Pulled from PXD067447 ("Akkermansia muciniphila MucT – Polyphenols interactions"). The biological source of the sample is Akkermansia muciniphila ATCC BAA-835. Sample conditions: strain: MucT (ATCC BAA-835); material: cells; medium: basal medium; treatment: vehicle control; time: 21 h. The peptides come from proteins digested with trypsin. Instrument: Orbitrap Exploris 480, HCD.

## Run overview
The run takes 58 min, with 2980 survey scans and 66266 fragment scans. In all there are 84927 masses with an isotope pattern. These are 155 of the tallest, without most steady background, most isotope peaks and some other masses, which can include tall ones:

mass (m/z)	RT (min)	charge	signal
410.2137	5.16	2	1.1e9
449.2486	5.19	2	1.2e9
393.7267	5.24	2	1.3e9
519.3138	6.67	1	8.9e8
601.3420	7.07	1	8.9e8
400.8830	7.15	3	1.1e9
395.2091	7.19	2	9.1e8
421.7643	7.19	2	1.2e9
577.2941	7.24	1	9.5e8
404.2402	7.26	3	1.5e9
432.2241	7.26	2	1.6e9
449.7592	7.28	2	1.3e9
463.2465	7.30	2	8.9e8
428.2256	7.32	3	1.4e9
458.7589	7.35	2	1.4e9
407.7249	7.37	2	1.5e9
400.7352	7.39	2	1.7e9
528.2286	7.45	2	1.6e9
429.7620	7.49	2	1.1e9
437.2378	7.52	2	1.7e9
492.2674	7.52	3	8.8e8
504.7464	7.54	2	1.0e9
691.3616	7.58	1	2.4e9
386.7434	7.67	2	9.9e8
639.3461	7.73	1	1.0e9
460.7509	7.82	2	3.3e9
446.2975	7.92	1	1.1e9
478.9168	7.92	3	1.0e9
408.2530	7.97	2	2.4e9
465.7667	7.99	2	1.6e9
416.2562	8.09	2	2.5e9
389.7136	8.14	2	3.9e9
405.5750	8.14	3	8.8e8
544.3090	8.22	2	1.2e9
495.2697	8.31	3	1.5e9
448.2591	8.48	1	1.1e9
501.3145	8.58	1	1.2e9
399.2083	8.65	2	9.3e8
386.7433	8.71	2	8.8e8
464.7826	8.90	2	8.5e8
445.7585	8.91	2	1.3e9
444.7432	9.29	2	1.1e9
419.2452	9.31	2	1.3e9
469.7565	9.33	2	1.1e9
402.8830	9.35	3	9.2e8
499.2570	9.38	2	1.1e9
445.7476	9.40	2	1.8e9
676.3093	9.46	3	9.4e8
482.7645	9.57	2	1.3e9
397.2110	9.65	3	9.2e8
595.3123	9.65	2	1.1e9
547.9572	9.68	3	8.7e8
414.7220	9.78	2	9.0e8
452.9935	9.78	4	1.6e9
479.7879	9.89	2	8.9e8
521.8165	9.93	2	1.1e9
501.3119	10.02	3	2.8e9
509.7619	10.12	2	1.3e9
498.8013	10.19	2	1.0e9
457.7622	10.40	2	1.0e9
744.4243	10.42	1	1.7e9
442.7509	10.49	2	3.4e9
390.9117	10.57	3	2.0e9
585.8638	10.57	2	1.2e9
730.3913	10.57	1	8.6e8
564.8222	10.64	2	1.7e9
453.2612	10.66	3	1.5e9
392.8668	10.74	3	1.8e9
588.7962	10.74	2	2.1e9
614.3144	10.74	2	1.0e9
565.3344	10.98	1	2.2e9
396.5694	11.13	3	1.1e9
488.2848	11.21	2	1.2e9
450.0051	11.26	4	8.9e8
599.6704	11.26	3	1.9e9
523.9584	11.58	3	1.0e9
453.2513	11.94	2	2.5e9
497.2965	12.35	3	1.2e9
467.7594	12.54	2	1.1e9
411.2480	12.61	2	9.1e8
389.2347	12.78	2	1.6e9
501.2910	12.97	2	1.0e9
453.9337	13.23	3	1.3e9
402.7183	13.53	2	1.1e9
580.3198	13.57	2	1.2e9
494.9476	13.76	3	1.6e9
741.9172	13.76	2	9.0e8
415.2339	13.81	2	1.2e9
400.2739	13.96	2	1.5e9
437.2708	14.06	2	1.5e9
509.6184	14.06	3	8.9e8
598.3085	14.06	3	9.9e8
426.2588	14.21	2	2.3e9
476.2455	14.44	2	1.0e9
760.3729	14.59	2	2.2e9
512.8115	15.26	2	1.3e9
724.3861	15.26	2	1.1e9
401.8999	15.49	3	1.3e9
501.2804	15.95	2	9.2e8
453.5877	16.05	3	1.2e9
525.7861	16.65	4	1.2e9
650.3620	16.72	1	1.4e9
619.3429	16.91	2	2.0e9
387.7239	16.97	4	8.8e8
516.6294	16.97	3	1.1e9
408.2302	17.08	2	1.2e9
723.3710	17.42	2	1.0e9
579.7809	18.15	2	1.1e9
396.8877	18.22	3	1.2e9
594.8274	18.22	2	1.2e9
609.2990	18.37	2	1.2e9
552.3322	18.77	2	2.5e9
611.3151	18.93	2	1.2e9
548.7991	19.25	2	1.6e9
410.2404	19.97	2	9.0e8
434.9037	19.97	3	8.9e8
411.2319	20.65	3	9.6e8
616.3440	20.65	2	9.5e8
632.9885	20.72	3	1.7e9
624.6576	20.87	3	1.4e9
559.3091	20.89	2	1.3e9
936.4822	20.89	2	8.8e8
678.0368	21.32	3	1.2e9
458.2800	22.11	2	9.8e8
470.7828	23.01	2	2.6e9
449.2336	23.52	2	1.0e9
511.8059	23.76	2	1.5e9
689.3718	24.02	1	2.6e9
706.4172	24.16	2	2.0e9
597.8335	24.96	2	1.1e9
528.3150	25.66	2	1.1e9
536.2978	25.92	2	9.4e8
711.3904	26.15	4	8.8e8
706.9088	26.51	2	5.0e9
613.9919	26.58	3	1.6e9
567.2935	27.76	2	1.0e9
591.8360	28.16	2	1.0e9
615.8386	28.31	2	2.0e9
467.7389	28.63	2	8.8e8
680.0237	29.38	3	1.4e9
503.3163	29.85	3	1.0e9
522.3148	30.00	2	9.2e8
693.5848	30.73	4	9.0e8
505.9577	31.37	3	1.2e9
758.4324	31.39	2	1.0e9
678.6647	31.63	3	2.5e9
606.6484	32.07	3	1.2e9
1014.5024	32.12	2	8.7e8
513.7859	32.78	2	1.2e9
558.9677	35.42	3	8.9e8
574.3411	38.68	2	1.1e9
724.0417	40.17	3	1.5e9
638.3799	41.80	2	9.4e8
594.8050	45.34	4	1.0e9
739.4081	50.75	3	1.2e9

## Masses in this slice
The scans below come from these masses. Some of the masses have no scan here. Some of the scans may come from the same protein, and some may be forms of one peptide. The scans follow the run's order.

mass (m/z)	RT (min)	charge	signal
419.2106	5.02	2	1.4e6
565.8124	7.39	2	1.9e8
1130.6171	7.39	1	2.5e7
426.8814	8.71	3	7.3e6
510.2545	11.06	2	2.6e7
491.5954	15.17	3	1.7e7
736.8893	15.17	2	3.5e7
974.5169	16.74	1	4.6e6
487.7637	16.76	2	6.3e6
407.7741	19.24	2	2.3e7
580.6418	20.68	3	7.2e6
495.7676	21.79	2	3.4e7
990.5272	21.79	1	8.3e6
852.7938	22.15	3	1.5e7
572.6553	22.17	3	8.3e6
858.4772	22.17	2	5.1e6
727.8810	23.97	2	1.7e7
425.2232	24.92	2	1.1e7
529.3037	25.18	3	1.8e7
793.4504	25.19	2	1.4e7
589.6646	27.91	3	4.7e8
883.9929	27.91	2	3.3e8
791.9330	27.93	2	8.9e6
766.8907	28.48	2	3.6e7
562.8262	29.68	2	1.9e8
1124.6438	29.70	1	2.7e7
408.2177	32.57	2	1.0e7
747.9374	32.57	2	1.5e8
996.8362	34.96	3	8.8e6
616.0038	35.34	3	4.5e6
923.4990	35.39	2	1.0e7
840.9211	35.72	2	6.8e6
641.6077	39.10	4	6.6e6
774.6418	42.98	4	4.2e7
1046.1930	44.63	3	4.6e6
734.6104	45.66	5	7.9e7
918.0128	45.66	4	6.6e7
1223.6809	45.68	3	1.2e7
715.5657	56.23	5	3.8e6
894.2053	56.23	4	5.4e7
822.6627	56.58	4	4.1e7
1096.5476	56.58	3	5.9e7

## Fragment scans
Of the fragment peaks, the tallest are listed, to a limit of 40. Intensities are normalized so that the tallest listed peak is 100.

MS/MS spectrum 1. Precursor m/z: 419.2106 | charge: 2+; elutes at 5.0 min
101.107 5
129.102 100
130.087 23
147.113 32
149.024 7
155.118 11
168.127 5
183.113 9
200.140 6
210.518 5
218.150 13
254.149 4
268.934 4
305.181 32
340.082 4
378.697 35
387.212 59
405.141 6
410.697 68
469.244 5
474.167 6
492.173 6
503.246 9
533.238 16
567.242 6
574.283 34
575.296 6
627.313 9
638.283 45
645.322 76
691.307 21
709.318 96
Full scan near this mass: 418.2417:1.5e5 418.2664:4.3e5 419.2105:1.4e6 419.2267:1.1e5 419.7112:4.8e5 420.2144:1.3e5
Best match: KAAM[Oxidation]DSAK - 0.99
Peak labels: 147.113 y1; 218.150 y2; 305.181 y3; 567.242 y5; 638.283 y6; 709.318 y7; 200.140 b2; 533.238 b5; 691.307 b7; 129.102 y1-18; 130.087 y1-17; 503.246 y5-64; 574.283 y6-64; 645.322 y7-64; 183.113 b2-17; 254.149 b3-17; 469.244 b5-64; 627.313 b7-64; 101.107 a1; 387.212 precursor-64^2; 410.697 precursor-17^2; 405.141 internal AAM[Oxidation]D

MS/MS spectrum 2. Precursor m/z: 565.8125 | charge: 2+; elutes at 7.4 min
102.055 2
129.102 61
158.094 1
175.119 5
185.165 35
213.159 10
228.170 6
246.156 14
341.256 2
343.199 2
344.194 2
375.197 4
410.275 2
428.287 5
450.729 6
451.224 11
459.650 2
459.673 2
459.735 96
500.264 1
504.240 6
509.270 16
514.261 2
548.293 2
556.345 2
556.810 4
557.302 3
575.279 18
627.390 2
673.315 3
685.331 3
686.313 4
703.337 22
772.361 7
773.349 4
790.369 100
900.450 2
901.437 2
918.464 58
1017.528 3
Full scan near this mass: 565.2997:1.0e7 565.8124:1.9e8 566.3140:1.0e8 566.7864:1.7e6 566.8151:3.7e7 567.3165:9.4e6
Best match: LVKSQAEEAR - 0.99
Peak labels: 175.119 y1; 246.156 y2; 375.197 y3; 504.240 y4; 575.279 y5; 703.337 y6; 790.369 y7; 918.464 y8; 459.735 y8^2; 1017.528 y9; 509.270 y9^2; 213.159 b2; 341.256 b3; 428.287 b4; 556.345 b5; 158.094 y1-17; 685.331 y6-18; 686.313 y6-17; 772.361 y7-18; 773.349 y7-17; 900.450 y8-18; 901.437 y8-17; 450.729 y8-18^2; 451.224 y8-17^2; 500.264 y9-18^2; 410.275 b4-18; 185.165 a2; 556.810 precursor-18^2; 557.302 precursor-17^2; 228.170 internal VK; 344.194 internal KSQ; 102.055 immonium E

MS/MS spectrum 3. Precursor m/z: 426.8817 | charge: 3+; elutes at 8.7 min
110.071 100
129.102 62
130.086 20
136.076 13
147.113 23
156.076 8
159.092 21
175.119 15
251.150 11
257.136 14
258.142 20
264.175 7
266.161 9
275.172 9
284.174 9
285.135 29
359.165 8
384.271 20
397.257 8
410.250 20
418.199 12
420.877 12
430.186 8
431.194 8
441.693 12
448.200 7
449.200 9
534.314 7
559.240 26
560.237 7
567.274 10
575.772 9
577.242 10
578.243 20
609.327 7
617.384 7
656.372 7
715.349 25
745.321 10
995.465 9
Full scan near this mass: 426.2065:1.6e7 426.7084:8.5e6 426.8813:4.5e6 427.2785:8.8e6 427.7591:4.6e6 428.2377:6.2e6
Best match: C[Propionamide]RNNWHIHK - 0.70
Peak labels: 147.113 y1; 284.174 y2; 397.257 y3; 534.314 y4; 559.240 b4; 745.321 b5; 441.693 b6^2; 995.465 b7; 129.102 y1-18; 130.086 y1-17; 266.161 y2-18; 420.877 precursor-18^3; 110.071 immonium H; 159.092 immonium W

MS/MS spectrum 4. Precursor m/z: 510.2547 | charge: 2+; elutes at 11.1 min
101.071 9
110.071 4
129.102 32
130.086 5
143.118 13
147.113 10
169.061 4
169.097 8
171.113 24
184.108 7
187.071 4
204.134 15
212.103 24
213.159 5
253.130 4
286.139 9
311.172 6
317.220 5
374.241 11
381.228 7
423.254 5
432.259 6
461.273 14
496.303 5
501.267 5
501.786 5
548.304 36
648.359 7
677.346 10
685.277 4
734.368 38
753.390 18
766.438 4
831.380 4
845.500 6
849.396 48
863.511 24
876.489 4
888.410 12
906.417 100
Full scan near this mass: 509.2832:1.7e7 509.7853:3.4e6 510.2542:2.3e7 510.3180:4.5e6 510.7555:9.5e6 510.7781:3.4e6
Best match: DGK[Acetyl]ESSGKAV - 0.75; or DK[Acetyl]GESSGKAV - 0.15
Peak labels, assuming the first: 317.220 y3; 374.241 y4; 461.273 y5; 548.304 y6; 677.346 y7; 831.380 b8; 171.113 y2-18; 685.277 b7-18; 143.118 immonium K(ac)

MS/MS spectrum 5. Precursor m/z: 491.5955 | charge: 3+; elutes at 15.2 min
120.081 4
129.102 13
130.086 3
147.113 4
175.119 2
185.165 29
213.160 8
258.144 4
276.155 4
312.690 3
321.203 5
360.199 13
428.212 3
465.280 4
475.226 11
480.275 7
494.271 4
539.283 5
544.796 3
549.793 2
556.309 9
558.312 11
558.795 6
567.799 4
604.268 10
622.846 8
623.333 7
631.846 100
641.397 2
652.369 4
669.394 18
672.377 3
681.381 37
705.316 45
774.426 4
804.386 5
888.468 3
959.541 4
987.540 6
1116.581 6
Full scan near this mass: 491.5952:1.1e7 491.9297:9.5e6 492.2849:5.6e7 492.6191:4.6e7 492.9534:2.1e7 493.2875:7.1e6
Best match: LKAENIVTEDGQR - 0.99
Peak labels: 175.119 y1; 360.199 y3; 475.226 y4; 604.268 y5; 705.316 y6; 804.386 y7; 556.309 b5; 669.394 b6; 539.283 b5-17; 652.369 b6-17; 641.397 a6; 428.212 internal AENI

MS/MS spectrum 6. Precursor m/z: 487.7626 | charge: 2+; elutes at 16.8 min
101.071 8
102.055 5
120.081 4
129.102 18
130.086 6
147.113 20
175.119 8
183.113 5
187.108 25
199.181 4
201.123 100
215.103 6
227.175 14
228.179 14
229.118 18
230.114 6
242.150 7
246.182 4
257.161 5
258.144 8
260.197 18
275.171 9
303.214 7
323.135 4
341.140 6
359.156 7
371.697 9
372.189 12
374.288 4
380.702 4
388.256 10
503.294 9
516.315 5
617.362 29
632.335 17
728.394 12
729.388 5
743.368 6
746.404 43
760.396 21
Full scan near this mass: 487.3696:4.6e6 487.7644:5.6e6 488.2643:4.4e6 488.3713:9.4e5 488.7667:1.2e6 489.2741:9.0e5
Best match: DLETQIQK - 0.99
Peak labels: 147.113 y1; 275.171 y2; 388.256 y3; 516.315 y4; 617.362 y5; 746.404 y6; 229.118 b2; 129.102 y1-18; 130.086 y1-17; 257.161 y2-18; 258.144 y2-17; 728.394 y6-18; 201.123 a2; 230.114 internal TQ; 242.150 internal QI; 359.156 internal ETQ; 101.071 immonium Q; 102.055 immonium E

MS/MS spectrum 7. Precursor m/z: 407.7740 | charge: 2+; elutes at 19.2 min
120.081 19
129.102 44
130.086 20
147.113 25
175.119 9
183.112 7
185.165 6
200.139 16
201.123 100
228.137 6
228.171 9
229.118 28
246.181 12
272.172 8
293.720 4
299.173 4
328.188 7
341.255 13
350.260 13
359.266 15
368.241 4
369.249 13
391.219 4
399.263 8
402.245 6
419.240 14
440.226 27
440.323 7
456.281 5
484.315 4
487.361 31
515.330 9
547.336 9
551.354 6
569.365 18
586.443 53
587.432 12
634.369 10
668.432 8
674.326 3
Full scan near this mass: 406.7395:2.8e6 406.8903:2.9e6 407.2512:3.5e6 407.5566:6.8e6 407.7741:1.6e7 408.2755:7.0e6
Best match: DLVKLVK - 0.99
Peak labels: 147.113 y1; 246.181 y2; 359.266 y3; 487.361 y4; 293.720 y5^2; 350.260 y6^2; 229.118 b2; 328.188 b3; 456.281 b4; 569.365 b5; 668.432 b6; 129.102 y1-18; 130.086 y1-17; 228.171 y2-18; 341.255 y3-18; 551.354 b5-18; 201.123 a2; 399.263 precursor-17^2; 440.323 internal VKLV
Probably mixed in: RAPDFSKFPR, charge 3, m/z 407.56; its peaks: 175.119 y1; 272.172 y2; 419.240 y3; 440.226 b4; 547.336 y4; 634.369 y5; 674.326 b6

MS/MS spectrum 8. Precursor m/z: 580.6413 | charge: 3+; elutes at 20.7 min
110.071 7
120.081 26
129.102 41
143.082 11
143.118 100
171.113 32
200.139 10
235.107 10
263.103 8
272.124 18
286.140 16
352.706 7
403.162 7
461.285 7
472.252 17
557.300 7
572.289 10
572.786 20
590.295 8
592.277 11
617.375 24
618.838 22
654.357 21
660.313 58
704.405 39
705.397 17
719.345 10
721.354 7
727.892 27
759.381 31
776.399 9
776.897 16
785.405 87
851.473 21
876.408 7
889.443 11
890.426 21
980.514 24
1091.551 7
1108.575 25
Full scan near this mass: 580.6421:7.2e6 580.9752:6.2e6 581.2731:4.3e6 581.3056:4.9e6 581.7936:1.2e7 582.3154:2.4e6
Best match: AVDFAKQEFSGVRTGK - 0.99
Peak labels: 461.285 y4; 617.375 y6; 704.405 y7; 352.706 y7^2; 851.473 y8; 980.514 y9; 1108.575 y10; 618.838 y11^2; 654.357 y12^2; 727.892 y13^2; 785.405 y14^2; 171.113 b2; 286.140 b3; 889.443 b8; 129.102 y1-18; 1091.551 y10-17; 776.399 y14-18^2; 776.897 y14-17^2; 143.118 a2; 200.139 internal AK; 235.107 internal FS; 263.103 internal DF; 120.081 immonium F

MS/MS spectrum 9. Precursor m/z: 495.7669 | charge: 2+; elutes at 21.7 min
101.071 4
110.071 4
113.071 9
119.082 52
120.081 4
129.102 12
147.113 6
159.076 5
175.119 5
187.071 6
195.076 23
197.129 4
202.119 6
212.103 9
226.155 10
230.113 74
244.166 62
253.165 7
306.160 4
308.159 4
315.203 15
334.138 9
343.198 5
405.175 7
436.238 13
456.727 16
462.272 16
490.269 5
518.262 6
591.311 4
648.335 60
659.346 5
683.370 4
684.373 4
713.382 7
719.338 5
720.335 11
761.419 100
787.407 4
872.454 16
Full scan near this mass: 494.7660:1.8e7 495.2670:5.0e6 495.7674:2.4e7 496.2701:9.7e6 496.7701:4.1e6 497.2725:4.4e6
Best match: TQLGEFAPK - 0.99
Peak labels: 147.113 y1; 244.166 y2; 315.203 y3; 462.272 y4; 591.311 y5; 648.335 y6; 761.419 y7; 230.113 b2; 343.198 b3; 129.102 y1-18; 226.155 y2-18; 872.454 y8-17; 436.238 y8-18^2; 212.103 b2-18; 202.119 a2; 159.076 internal GE-28; 187.071 internal GE; 334.138 internal GEF; 405.175 internal GEFA; 101.071 immonium Q; 120.081 immonium F

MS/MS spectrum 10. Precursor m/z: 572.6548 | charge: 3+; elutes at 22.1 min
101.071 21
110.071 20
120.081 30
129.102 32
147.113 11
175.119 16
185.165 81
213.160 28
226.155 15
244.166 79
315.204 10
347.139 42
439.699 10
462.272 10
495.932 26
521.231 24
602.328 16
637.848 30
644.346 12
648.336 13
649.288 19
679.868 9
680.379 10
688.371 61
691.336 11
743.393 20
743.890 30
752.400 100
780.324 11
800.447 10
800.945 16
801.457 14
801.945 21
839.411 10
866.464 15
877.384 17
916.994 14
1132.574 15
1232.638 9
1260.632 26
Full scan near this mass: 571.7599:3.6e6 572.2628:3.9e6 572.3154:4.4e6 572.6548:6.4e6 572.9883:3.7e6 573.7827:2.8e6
Relative to scan 9, the neutral mass is about 725.42 Da heavier. The peaks in common include that scan's y1, y2, y3, y4 and y6.
Best match: IVQTAGRTQLGEFAPK - 0.99
Peak labels: 147.113 y1; 244.166 y2; 315.204 y3; 462.272 y4; 648.336 y6; 602.328 y11^2; 637.848 y12^2; 688.371 y13^2; 752.400 y14^2; 213.160 b2; 129.102 y1-18; 226.155 y2-18; 743.393 y14-18^2; 743.890 y14-17^2; 185.165 a2; 101.071 immonium Q; 120.081 immonium F

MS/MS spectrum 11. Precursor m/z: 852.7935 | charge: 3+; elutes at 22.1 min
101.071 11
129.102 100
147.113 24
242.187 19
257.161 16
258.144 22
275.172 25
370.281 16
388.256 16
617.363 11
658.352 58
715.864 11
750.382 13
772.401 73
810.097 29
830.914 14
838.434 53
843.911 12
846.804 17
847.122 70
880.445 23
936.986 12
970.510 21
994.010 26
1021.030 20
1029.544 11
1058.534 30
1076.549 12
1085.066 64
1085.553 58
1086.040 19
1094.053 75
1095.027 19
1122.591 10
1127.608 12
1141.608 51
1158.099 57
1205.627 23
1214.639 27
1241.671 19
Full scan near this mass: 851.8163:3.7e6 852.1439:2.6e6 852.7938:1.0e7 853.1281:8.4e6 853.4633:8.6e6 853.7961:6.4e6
Against scan 6, this peptide measures about 1581.85 Da heavier. Recurring here: scan 6's y1, y2, y3 and y5.
Best match: KLKAENIVTEDGQRDLETQIQK - 0.99
Peak labels: 147.113 y1; 275.172 y2; 388.256 y3; 617.363 y5; 658.352 y11^2; 715.864 y12^2; 830.914 y14^2; 880.445 y15^2; 936.986 y16^2; 994.010 y17^2; 1058.534 y18^2; 1094.053 y19^2; 1158.099 y20^2; 772.401 y20^3; 1214.639 y21^2; 810.097 y21^3; 242.187 b2; 370.281 b3; 1241.671 b11; 970.510 b17^2; 1021.030 b18^2; 1085.066 b19^2; 1141.608 b20^2; 1205.627 b21^2; 129.102 y1-18; 257.161 y2-18; 258.144 y2-17; 1076.549 b19-17^2; 847.122 precursor-17^3; 101.071 immonium Q

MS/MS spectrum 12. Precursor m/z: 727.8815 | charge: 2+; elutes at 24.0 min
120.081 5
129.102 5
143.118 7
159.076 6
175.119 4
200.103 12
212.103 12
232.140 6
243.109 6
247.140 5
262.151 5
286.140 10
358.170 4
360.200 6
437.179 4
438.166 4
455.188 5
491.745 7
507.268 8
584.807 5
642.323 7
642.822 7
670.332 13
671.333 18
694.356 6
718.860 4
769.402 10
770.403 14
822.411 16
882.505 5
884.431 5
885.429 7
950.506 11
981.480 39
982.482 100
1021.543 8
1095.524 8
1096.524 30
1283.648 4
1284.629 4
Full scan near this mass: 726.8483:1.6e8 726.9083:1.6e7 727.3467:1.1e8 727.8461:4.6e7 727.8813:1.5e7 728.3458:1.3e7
Best match: AVDFAKQEFSGVR isolated at M+1 - 0.99
Peak labels: 175.119 y1; 694.356 y6; 822.411 y7; 950.506 y8; 1021.543 y9; 584.807 y10^2; 1283.648 y11; 642.323 y11^2; 286.140 b3; 143.118 a2; 718.860 precursor-17^2; 120.081 immonium F; 642.822 y11^2 iso1

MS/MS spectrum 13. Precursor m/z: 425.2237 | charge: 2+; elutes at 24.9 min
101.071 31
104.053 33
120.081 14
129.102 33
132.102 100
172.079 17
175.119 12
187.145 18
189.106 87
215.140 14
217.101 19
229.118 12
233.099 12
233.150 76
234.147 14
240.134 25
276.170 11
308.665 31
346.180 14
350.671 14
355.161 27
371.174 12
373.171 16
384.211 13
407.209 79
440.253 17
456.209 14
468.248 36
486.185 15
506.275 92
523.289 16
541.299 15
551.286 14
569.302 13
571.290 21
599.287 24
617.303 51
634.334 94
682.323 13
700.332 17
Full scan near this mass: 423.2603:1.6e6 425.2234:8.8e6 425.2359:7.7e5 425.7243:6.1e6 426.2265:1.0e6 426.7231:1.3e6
Best match: EKDIMTI - 0.85
Peak labels: 132.102 y1; 233.150 y2; 373.171 b3; 617.303 b5; 215.140 y2-18; 346.180 y3-18; 240.134 b2-18; 355.161 b3-18; 468.248 b4-18; 599.287 b5-18; 700.332 b6-18; 350.671 b6-18^2; 104.053 immonium M

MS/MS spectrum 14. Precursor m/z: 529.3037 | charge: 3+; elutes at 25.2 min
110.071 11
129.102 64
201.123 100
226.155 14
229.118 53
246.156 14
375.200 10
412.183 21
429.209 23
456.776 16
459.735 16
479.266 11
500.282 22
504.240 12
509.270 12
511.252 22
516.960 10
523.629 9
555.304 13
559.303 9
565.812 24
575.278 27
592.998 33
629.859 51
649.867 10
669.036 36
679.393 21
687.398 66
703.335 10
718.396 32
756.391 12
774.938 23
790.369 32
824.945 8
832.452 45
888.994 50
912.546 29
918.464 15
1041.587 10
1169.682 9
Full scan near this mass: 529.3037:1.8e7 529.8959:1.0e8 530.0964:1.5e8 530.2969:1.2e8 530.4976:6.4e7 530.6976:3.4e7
Compared with scan 2, the neutral mass is about 455.28 Da heavier. Shared peaks include that scan's y3, y4, y5, y6, y7, y8, y8^2 and y9^2.
Best match: DLVKLVKSQAEEAR - 0.99
Peak labels: 246.156 y2; 375.200 y3; 504.240 y4; 575.278 y5; 703.335 y6; 790.369 y7; 918.464 y8; 459.735 y8^2; 509.270 y9^2; 565.812 y10^2; 629.859 y11^2; 679.393 y12^2; 229.118 b2; 201.123 a2; 523.629 precursor-17^3
Probably mixed in: KGENVIDILDLHEKEPKPVRGMK, charge 5, m/z 529.90; its peaks: 429.209 b4; 687.398 y6; 756.391 b7; 912.546 y8; 1041.587 y9; 1169.682 y10

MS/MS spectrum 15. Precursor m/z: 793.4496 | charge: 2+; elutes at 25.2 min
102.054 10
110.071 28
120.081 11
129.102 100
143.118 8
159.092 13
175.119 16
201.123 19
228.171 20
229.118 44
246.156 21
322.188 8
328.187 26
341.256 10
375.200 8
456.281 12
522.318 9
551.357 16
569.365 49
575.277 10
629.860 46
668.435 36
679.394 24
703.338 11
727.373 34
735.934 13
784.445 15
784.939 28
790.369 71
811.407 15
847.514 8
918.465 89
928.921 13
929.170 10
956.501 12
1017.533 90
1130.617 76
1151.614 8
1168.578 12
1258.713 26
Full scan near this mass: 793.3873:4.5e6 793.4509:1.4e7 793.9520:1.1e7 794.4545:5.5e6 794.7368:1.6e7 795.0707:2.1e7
Same neutral mass as scan 14, at another charge and at about the same time. Recurring here: scan 14's y2, y3, y5, y6, y7, y8, y11^2 and y12^2.
Best match: DLVKLVKSQAEEAR - 0.99
Peak labels: 175.119 y1; 246.156 y2; 375.200 y3; 575.277 y5; 703.338 y6; 790.369 y7; 918.465 y8; 1017.533 y9; 1130.617 y10; 1258.713 y11; 629.860 y11^2; 679.394 y12^2; 735.934 y13^2; 229.118 b2; 328.187 b3; 456.281 b4; 569.365 b5; 668.435 b6; 551.357 b5-18; 201.123 a2; 784.445 precursor-18^2; 784.939 precursor-17^2; 228.171 internal VK; 341.256 internal LVK; 102.054 immonium E

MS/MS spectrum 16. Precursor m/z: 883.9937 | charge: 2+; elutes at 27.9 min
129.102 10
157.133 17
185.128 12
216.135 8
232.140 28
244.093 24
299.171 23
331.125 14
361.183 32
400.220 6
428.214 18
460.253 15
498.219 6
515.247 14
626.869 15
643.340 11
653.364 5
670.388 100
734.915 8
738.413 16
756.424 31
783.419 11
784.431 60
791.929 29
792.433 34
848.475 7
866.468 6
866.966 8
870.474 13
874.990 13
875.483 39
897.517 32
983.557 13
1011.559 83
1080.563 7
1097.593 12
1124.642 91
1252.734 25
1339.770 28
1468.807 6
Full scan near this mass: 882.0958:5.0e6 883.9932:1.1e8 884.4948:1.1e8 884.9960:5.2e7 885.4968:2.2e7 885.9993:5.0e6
Best match: AINESKLNLNPLVEGR - 0.99
Peak labels: 232.140 y2; 361.183 y3; 460.253 y4; 670.388 y6; 784.431 y7; 897.517 y8; 1011.559 y9; 1124.642 y10; 1252.734 y11; 626.869 y11^2; 1339.770 y12; 1468.807 y13; 734.915 y13^2; 791.929 y14^2; 848.475 y15^2; 185.128 b2; 299.171 b3; 428.214 b4; 515.247 b5; 643.340 b6; 756.424 b7; 870.474 b8; 983.557 b9; 1097.593 b10; 653.364 y6-17; 783.419 y14-17^2; 498.219 b5-17; 738.413 b7-18; 1080.563 b10-17; 157.133 a2; 400.220 a4; 874.990 precursor-18^2; 875.483 precursor-17^2; 216.135 internal SK; 244.093 internal NE; 331.125 internal NES; 792.433 y14^2 iso1

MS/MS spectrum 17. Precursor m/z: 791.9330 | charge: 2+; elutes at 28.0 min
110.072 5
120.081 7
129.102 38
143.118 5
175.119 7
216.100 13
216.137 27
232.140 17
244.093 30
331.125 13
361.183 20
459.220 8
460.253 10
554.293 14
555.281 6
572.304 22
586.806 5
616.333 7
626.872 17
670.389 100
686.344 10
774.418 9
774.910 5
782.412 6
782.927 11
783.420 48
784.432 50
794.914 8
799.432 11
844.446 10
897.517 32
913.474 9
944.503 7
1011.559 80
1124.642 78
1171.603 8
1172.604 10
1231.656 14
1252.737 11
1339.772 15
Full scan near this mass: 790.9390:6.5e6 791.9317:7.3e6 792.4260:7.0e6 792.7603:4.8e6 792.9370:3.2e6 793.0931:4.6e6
Against scan 16, this peptide measures about 184.12 Da lighter. The two peak together, so the shorter may have broken off the longer in the ion source. Shared peaks include that scan's y6, y7, y8, y9, y10, y11, y11^2 and y12. Shifted by that mass: scan 16's b4 to 244.093 (b2 here), b5 to 331.125 (b3 here), b6 to 459.220 (b4 here), b7 to 572.304 (b5 here), b8 to 686.344 (b6 here).
Best match: NESKLNLNPLVEGR - 0.99
Peak labels: 175.119 y1; 232.140 y2; 361.183 y3; 460.253 y4; 670.389 y6; 784.432 y7; 897.517 y8; 1011.559 y9; 1124.642 y10; 1252.737 y11; 626.872 y11^2; 1339.772 y12; 244.093 b2; 331.125 b3; 459.220 b4; 572.304 b5; 686.344 b6; 799.432 b7; 913.474 b8; 554.293 b5-18; 555.281 b5-17; 216.100 a2; 782.927 precursor-18^2; 783.420 precursor-17^2; 216.137 internal SK

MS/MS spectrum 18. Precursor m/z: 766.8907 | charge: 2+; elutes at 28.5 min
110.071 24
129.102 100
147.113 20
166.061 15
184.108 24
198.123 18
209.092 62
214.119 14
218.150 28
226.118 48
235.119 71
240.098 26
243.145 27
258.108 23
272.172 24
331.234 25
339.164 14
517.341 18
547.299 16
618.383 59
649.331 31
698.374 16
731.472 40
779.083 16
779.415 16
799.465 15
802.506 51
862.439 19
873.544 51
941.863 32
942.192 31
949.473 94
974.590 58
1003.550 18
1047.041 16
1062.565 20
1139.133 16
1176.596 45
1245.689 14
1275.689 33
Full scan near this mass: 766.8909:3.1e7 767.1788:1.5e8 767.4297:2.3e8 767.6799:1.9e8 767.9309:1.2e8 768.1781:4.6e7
Best match: EQVNISNVTFEPR - 0.99
Peak labels: 272.172 y2; 649.331 y5; 862.439 y7; 949.473 y8; 1062.565 y9; 1176.596 y10; 258.108 b2; 240.098 b2-18; 339.164 b3-18
Probably mixed in: NKPHVNVGTIGHVDHGKTSLTAAITSVLAK, charge 4, m/z 767.18; its peaks: 147.113 y1; 218.150 y2; 243.145 b2; 331.234 y3; 618.383 y6; 802.506 y8; 873.544 y9; 974.590 y10

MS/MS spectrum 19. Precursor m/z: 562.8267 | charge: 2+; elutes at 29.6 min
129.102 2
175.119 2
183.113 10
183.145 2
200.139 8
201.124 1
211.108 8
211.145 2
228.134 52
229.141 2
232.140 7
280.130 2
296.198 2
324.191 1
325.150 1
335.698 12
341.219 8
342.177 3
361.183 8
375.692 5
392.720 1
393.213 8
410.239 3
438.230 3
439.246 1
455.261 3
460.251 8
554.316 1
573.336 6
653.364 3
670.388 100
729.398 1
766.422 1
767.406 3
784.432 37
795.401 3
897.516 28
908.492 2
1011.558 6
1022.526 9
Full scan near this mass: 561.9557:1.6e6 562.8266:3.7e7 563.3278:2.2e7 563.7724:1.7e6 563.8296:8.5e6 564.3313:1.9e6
Relative to scan 17, this peptide measures about 458.21 Da lighter. Shared peaks include scan 17's y1, y2, y3, y4, y6, y7, y8 and y9. Shifted by that mass: scan 17's b6 to 228.134 (b2 here), b7 to 341.219 (b3 here), b8 to 455.261 (b4 here).
Best match: LNLNPLVEGR - 0.99
Peak labels: 175.119 y1; 232.140 y2; 361.183 y3; 460.251 y4; 573.336 y5; 670.388 y6; 335.698 y6^2; 784.432 y7; 392.720 y7^2; 897.516 y8; 1011.558 y9; 228.134 b2; 341.219 b3; 455.261 b4; 653.364 y6-17; 766.422 y7-18; 767.406 y7-17; 211.108 b2-17; 324.191 b3-17; 200.139 a2; 554.316 precursor-17^2; 211.145 internal PL; 342.177 internal NLN

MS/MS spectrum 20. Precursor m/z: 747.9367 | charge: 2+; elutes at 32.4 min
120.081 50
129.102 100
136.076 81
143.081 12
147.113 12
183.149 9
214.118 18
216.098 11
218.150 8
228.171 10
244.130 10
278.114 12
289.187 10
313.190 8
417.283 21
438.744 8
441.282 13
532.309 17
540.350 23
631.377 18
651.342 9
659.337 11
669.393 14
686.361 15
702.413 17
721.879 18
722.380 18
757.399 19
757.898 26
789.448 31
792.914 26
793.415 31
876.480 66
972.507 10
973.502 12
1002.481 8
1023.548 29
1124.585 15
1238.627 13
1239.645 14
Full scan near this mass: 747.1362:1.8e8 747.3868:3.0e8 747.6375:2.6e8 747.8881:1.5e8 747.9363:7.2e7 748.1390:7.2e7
Best match: SIRLPIPALTEER - 0.60
Peak labels: nothing assigned
Probably mixed in: KVAAAVETSDKEAAAAAYNTFSSAVDKAAK, charge 4, m/z 747.14; its peaks: 147.113 y1; 218.150 y2; 228.171 b2; 289.187 y3; 417.283 y4; 441.282 b5; 532.309 y5; 540.350 b6; 631.377 y6; 669.393 b7; 702.413 y7; 789.448 y8; 876.480 y9; 1023.548 y10

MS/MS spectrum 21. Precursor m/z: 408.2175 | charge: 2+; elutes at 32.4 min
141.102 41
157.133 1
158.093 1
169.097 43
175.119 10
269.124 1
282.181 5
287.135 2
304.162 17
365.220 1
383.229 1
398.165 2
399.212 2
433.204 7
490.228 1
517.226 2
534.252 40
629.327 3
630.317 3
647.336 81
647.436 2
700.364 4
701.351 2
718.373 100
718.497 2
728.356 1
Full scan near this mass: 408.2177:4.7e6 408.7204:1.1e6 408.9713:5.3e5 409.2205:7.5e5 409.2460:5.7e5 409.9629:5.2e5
Best match: PALTEER - 0.99
Peak labels: 175.119 y1; 304.162 y2; 433.204 y3; 534.252 y4; 647.336 y5; 718.373 y6; 169.097 b2; 282.181 b3; 383.229 b4; 158.093 y1-17; 287.135 y2-17; 517.226 y4-17; 629.327 y5-18; 700.364 y6-18; 701.351 y6-17; 365.220 b4-18; 141.102 a2; 399.212 precursor-18^2

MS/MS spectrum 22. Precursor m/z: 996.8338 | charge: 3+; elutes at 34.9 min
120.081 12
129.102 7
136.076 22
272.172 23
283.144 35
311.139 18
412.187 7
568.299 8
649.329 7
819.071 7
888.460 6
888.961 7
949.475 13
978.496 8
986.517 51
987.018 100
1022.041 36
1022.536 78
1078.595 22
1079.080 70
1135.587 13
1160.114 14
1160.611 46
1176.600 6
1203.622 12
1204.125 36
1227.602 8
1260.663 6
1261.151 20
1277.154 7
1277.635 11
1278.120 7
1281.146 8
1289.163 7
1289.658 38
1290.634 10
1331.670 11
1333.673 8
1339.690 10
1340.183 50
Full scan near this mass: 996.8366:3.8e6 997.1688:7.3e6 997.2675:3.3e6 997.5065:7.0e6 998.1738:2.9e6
Relative to scan 18, this peptide measures about 1455.71 Da heavier. Shared peaks include that scan's y2, y5, y8 and y10.
Best match: YFTGNSYLAPVSREQVNISNVTFEPR - 0.99
Peak labels: 272.172 y2; 649.329 y5; 949.475 y8; 1176.600 y10; 888.460 y15^2; 986.517 y17^2; 1022.041 y18^2; 1078.595 y19^2; 1160.114 y20^2; 1203.622 y21^2; 1260.663 y22^2; 1289.163 y23^2; 1339.690 y24^2; 311.139 b2; 412.187 b3; 283.144 a2; 120.081 immonium F; 136.076 immonium Y; 888.961 y15^2 iso1; 987.018 y17^2 iso1; 1022.536 y18^2 iso1

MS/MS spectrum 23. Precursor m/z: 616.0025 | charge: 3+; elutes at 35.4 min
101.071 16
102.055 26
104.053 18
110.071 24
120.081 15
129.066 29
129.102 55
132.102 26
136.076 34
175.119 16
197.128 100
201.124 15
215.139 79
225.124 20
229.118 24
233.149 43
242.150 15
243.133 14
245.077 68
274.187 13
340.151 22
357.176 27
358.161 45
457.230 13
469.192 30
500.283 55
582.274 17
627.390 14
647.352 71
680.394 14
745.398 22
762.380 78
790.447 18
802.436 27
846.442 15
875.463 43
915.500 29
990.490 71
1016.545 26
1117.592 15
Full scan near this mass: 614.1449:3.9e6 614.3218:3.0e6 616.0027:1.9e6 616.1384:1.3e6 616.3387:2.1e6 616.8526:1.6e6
Best match: EIDELVAVKEKDIMTI - 0.90
Peak labels: 132.102 y1; 233.149 y2; 680.394 y12^2; 802.436 y14^2; 243.133 b2; 358.161 b3; 225.124 b2-18; 340.151 b3-18; 469.192 b4-18; 582.274 b5-18; 102.055 a1; 215.139 a2; 457.230 internal DELV; 104.053 immonium M
Probably mixed in: GALDLDFPEVR, charge 2, m/z 616.32; its peaks: 129.066 b2; 175.119 y1; 242.150 b3; 274.187 y2; 357.176 b4; 500.283 y4; 647.352 y5; 762.380 y6; 875.463 y7; 990.490 y8

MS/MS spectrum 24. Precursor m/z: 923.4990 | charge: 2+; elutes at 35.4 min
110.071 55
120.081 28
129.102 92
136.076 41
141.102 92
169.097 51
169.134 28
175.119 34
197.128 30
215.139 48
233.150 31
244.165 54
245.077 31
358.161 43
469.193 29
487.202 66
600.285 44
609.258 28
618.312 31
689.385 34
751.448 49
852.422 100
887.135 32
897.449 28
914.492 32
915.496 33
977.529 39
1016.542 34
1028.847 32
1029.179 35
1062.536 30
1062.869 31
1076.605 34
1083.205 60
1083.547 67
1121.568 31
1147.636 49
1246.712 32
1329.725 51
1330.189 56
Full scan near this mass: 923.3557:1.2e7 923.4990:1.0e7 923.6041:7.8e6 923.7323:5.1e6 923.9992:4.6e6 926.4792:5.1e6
Best match: EIDELVAVKEKDIMTI - 0.90
Peak labels: 233.150 y2; 977.529 y8; 1076.605 y9; 1147.636 y10; 1246.712 y11; 358.161 b3; 487.202 b4; 600.285 b5; 469.193 b4-18; 215.139 a2; 914.492 precursor-18^2

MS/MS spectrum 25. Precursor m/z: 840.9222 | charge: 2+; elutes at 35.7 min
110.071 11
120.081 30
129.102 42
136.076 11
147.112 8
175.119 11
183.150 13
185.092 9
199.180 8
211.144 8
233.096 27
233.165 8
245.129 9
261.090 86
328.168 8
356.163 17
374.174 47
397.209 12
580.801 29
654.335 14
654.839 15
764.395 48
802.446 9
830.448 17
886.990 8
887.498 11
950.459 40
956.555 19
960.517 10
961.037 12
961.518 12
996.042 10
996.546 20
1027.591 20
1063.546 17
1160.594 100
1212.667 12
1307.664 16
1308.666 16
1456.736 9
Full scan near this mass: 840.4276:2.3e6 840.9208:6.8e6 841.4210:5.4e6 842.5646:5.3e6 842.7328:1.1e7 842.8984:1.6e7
Best match: EMIFPLGEPNTAYAK - 0.99
Peak labels: 147.112 y1; 764.395 y7; 950.459 y9; 1063.546 y10; 1160.594 y11; 580.801 y11^2; 1307.664 y12; 654.335 y12^2; 261.090 b2; 374.174 b3; 129.102 y1-18; 356.163 b3-18; 233.096 a2; 183.150 internal PL-28; 211.144 internal PL; 245.129 internal FP; 397.209 internal PLGE; 120.081 immonium F; 136.076 immonium Y; 654.839 y12^2 iso1; 1308.666 y12 iso1

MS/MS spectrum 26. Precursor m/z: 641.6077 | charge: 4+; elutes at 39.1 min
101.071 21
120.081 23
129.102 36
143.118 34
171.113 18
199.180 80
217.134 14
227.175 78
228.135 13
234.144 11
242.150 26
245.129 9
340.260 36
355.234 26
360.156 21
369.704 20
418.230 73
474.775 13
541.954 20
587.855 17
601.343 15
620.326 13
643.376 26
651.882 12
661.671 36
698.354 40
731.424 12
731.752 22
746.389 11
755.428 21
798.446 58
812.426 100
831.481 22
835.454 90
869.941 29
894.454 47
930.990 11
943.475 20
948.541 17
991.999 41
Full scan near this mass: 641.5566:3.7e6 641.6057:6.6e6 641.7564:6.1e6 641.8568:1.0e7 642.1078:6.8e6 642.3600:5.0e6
Best match: LILIQPFDPSTVHDIGRAINESK - 0.90
Peak labels: 234.144 y2; 620.326 y11^2; 812.426 y15^2; 541.954 y15^3; 869.941 y16^2; 943.475 y17^2; 991.999 y18^2; 661.671 y18^3; 227.175 b2; 340.260 b3; 129.102 y1-18; 199.180 a2; 355.234 internal LIQ; 360.156 internal PFD; 101.071 immonium Q; 120.081 immonium F

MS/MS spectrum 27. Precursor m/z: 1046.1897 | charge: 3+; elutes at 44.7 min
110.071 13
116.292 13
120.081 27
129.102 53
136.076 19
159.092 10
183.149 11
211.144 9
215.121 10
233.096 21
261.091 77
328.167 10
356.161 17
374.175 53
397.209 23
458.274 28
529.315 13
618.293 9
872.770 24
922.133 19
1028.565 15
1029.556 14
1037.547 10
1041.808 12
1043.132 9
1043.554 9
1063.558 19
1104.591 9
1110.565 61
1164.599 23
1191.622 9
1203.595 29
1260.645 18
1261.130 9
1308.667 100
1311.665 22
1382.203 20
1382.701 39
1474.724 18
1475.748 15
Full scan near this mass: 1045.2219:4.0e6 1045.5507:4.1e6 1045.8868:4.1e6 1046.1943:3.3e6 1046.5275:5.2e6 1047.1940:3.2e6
Compared with scan 25, this peptide measures about 1455.72 Da heavier. Shared peaks include that scan's b2 and b3. Moved by the same mass, divided by the ion's charge: that scan's y11^2 to 1308.667 (y24^2 here), y12^2 to 1382.203 (y25^2 here).
Best match: EMIFPLGEPNTAYAKYFTGNSYLAPVSR - 0.90
Peak labels: 458.274 y4; 529.315 y5; 1063.558 y10; 1164.599 y11; 1311.665 y12; 1474.724 y13; 1110.565 y20^2; 1203.595 y22^2; 1308.667 y24^2; 1382.203 y25^2; 261.091 b2; 374.175 b3; 618.293 b5; 356.161 b3-18; 233.096 a2; 183.149 internal PL-28; 211.144 internal PL; 397.209 internal PLGE; 120.081 immonium F; 136.076 immonium Y; 1382.701 y25^2 iso1

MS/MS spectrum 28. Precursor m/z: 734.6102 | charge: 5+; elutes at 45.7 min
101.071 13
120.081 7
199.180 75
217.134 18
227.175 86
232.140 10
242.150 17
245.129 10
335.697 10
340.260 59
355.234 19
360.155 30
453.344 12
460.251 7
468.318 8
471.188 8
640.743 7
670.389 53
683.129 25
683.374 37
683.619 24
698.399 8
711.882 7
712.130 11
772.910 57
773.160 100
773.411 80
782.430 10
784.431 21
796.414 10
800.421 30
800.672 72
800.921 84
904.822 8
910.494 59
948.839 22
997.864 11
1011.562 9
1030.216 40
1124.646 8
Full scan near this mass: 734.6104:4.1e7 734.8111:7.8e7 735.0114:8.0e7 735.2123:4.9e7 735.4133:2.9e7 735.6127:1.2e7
Against scan 26, the neutral mass is about 1105.61 Da heavier. Recurring here: scan 26's b2 and b3. Moved by the same mass, divided by the ion's charge: scan 26's y15^3 to 910.494 (y25^3 here), y18^3 to 1030.216 (y28^3 here).
Best match: LILIQPFDPSTVHDIGRAINESKLNLNPLVEGR - 0.90
Peak labels: 232.140 y2; 460.251 y4; 670.389 y6; 335.697 y6^2; 784.431 y7; 1011.562 y9; 698.399 y19^3; 782.430 y21^3; 910.494 y25^3; 948.839 y26^3; 997.864 y27^3; 1030.216 y28^3; 227.175 b2; 340.260 b3; 453.344 b4; 1124.646 b10; 199.180 a2; 217.134 internal PF-28; 242.150 internal IQ; 245.129 internal PF; 355.234 internal LIQ; 360.155 internal PFD; 468.318 internal ILIQ; 101.071 immonium Q; 120.081 immonium F

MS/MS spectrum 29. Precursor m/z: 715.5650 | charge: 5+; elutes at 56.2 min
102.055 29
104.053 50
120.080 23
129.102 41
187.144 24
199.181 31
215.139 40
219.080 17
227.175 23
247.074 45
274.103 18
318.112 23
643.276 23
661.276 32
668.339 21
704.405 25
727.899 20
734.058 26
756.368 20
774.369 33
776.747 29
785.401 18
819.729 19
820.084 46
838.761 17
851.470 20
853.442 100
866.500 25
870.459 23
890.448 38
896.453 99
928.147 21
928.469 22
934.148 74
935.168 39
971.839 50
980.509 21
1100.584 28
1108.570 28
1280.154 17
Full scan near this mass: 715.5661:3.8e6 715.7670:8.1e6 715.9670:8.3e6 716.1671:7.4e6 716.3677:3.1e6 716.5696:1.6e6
Compared with scan 8, this peptide measures about 1833.89 Da heavier. Recurring here: that scan's y7, y8, y9, y10, y13^2 and y14^2.
Best match: MDAETLLLETEESMLKAVDFAKQEFSGVRTGK - 0.90
Peak labels: 704.405 y7; 851.470 y8; 980.509 y9; 1108.570 y10; 727.899 y13^2; 785.401 y14^2; 870.459 y16^2; 776.747 y21^3; 853.442 y23^3; 896.453 y24^3; 934.148 y25^3; 971.839 y26^3; 247.074 b2; 318.112 b3; 661.276 b6; 774.369 b7; 129.102 y1-18; 643.276 b6-18; 756.368 b7-18; 219.080 a2; 187.144 internal TL-28; 199.181 internal LL-28; 215.139 internal TL; 227.175 internal LL; 102.055 immonium E; 104.053 immonium M; 120.080 immonium F

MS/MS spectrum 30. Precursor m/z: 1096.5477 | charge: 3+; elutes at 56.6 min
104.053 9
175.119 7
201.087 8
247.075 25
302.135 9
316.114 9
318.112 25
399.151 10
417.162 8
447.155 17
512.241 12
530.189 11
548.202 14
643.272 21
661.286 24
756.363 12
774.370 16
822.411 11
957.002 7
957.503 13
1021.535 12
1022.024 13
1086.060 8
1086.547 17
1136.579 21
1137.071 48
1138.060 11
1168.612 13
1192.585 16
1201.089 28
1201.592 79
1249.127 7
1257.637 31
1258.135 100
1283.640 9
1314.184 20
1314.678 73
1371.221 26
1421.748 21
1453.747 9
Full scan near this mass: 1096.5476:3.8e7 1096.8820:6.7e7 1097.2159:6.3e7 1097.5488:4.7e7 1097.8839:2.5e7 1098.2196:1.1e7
Relative to scan 29, the neutral mass is about 286.17 Da lighter. The peaks in common include scan 29's b2, b3, b6 and b7. Moved by the same mass: scan 29's y10 to 822.411 (y7 here).
Best match: MDAETLLLETEESMLKAVDFAKQEFSGVR - 0.99
Peak labels: 175.119 y1; 822.411 y7; 1021.535 y9; 1168.612 y10; 1283.640 y11; 1453.747 y13; 957.002 y17^2; 1201.089 y21^2; 1257.637 y22^2; 1314.184 y23^2; 247.075 b2; 318.112 b3; 447.155 b4; 548.202 b5; 661.286 b6; 774.370 b7; 1192.585 y21-17^2; 1249.127 y22-17^2; 530.189 b5-18; 643.272 b6-18; 756.363 b7-18; 201.087 internal AE; 302.135 internal AET; 316.114 internal DAE; 417.162 internal DAET; 104.053 immonium M; 957.503 y17^2 iso1; 1201.592 y21^2 iso1

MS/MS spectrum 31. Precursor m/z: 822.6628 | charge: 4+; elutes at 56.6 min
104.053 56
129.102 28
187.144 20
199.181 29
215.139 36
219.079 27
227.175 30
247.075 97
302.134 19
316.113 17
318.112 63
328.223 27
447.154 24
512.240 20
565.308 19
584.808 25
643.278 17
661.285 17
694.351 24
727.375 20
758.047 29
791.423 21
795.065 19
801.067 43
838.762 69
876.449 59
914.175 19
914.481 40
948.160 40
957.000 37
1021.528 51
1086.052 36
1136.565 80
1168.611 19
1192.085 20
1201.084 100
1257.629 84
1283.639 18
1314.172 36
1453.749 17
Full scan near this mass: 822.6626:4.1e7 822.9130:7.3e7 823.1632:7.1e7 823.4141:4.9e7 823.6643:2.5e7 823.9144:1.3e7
Same neutral mass as scan 30, in a different charge state and at about the same time. The peaks in common include scan 30's b6, y10, y11, y13, y17^2, y21^2, y22^2 and y23^2.
Best match: MDAETLLLETEESMLKAVDFAKQEFSGVR - 0.99
Peak labels: 565.308 y5; 694.351 y6; 1168.611 y10; 584.808 y10^2; 1283.639 y11; 1453.749 y13; 727.375 y13^2; 791.423 y14^2; 957.000 y17^2; 1086.052 y19^2; 1136.565 y20^2; 758.047 y20^3; 1201.084 y21^2; 801.067 y21^3; 1257.629 y22^2; 838.762 y22^3; 1314.172 y23^2; 876.449 y23^3; 247.075 b2; 318.112 b3; 447.154 b4; 661.285 b6; 1192.085 y21-18^2; 643.278 b6-18; 219.079 a2; 187.144 internal TL-28; 199.181 internal LL-28; 215.139 internal TL; 227.175 internal LL; 302.134 internal AET; 316.113 internal DAE; 328.223 internal TLL; 104.053 immonium M

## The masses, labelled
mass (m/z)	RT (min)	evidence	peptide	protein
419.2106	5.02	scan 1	KAAM[Oxidation]DSAK	frr
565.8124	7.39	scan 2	LVKSQAEEAR	frr
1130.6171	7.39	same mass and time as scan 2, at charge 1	LVKSQAEEAR	frr
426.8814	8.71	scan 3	C[Propionamide]RNNWHIHK (uncertain)	Carboxymuconolactone decarboxylase (B2UN13), if the peptide is right
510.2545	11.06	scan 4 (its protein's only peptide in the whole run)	DGK[Acetyl]ESSGKAV (uncertain)	lgt, if the peptide is right (rests on one peptide)
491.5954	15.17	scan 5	LKAENIVTEDGQR	frr
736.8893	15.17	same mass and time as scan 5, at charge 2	LKAENIVTEDGQR	frr
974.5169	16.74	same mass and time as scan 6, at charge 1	DLETQIQK	frr
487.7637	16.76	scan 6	DLETQIQK	frr
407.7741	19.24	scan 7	DLVKLVK	frr
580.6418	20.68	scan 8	AVDFAKQEFSGVRTGK	frr
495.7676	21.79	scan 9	TQLGEFAPK	Carboxymuconolactone decarboxylase (B2UN13)
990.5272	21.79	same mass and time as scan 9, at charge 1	TQLGEFAPK	Carboxymuconolactone decarboxylase (B2UN13)
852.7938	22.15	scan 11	KLKAENIVTEDGQRDLETQIQK	frr
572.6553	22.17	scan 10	IVQTAGRTQLGEFAPK	Carboxymuconolactone decarboxylase (B2UN13)
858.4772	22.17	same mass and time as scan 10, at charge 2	IVQTAGRTQLGEFAPK	Carboxymuconolactone decarboxylase (B2UN13)
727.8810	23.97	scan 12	AVDFAKQEFSGVR isolated at M+1	frr
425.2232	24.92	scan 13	EKDIMTI	frr
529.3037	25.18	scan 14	DLVKLVKSQAEEAR	frr
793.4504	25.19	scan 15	DLVKLVKSQAEEAR	frr
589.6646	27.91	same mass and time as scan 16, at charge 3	AINESKLNLNPLVEGR	frr
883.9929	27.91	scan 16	AINESKLNLNPLVEGR	frr
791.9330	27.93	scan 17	NESKLNLNPLVEGR	frr
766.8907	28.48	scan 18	EQVNISNVTFEPR	Carboxymuconolactone decarboxylase (B2UN13)
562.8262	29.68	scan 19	LNLNPLVEGR	frr
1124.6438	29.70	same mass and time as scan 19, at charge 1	LNLNPLVEGR	frr
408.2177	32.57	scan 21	PALTEER	frr
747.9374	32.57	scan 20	SIRLPIPALTEER (uncertain)	frr, if the peptide is right
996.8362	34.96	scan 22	YFTGNSYLAPVSREQVNISNVTFEPR	Carboxymuconolactone decarboxylase (B2UN13)
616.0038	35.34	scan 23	EIDELVAVKEKDIMTI	frr
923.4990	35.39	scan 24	EIDELVAVKEKDIMTI	frr
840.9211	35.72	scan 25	EMIFPLGEPNTAYAK	Carboxymuconolactone decarboxylase (B2UN13)
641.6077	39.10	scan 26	LILIQPFDPSTVHDIGRAINESK	frr
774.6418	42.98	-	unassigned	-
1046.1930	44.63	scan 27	EMIFPLGEPNTAYAKYFTGNSYLAPVSR	Carboxymuconolactone decarboxylase (B2UN13)
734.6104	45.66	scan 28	LILIQPFDPSTVHDIGRAINESKLNLNPLVEGR	frr
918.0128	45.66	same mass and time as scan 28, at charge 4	LILIQPFDPSTVHDIGRAINESKLNLNPLVEGR	frr
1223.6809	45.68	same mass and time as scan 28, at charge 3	LILIQPFDPSTVHDIGRAINESKLNLNPLVEGR	frr
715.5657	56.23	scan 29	MDAETLLLETEESMLKAVDFAKQEFSGVRTGK	frr
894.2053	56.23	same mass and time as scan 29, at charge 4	MDAETLLLETEESMLKAVDFAKQEFSGVRTGK	frr
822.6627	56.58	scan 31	MDAETLLLETEESMLKAVDFAKQEFSGVR	frr
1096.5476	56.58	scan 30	MDAETLLLETEESMLKAVDFAKQEFSGVR	frr

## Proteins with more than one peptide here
- Scans 1, 2, 5, 6, 7, 8, 11, 12, 13, 14, 15, 16, 17, 19, 21, 23, 24, 26, 28, 29, 30 and 31: 19 peptides of Ribosome-recycling factor (frr, B2UKL9). These scans cover residues 1-32, 67-99, 106-112, 115-128, 136-165 and 173-188 of its 188 residues. Scan 20 may belong here too.
- Scans 9, 10, 18, 22, 25 and 27: 6 peptides of Carboxymuconolactone decarboxylase (Amuc_1806, B2UN13). These scans cover residues 6-21 and 124-164 of its 255 residues. Scan 3 may belong here too.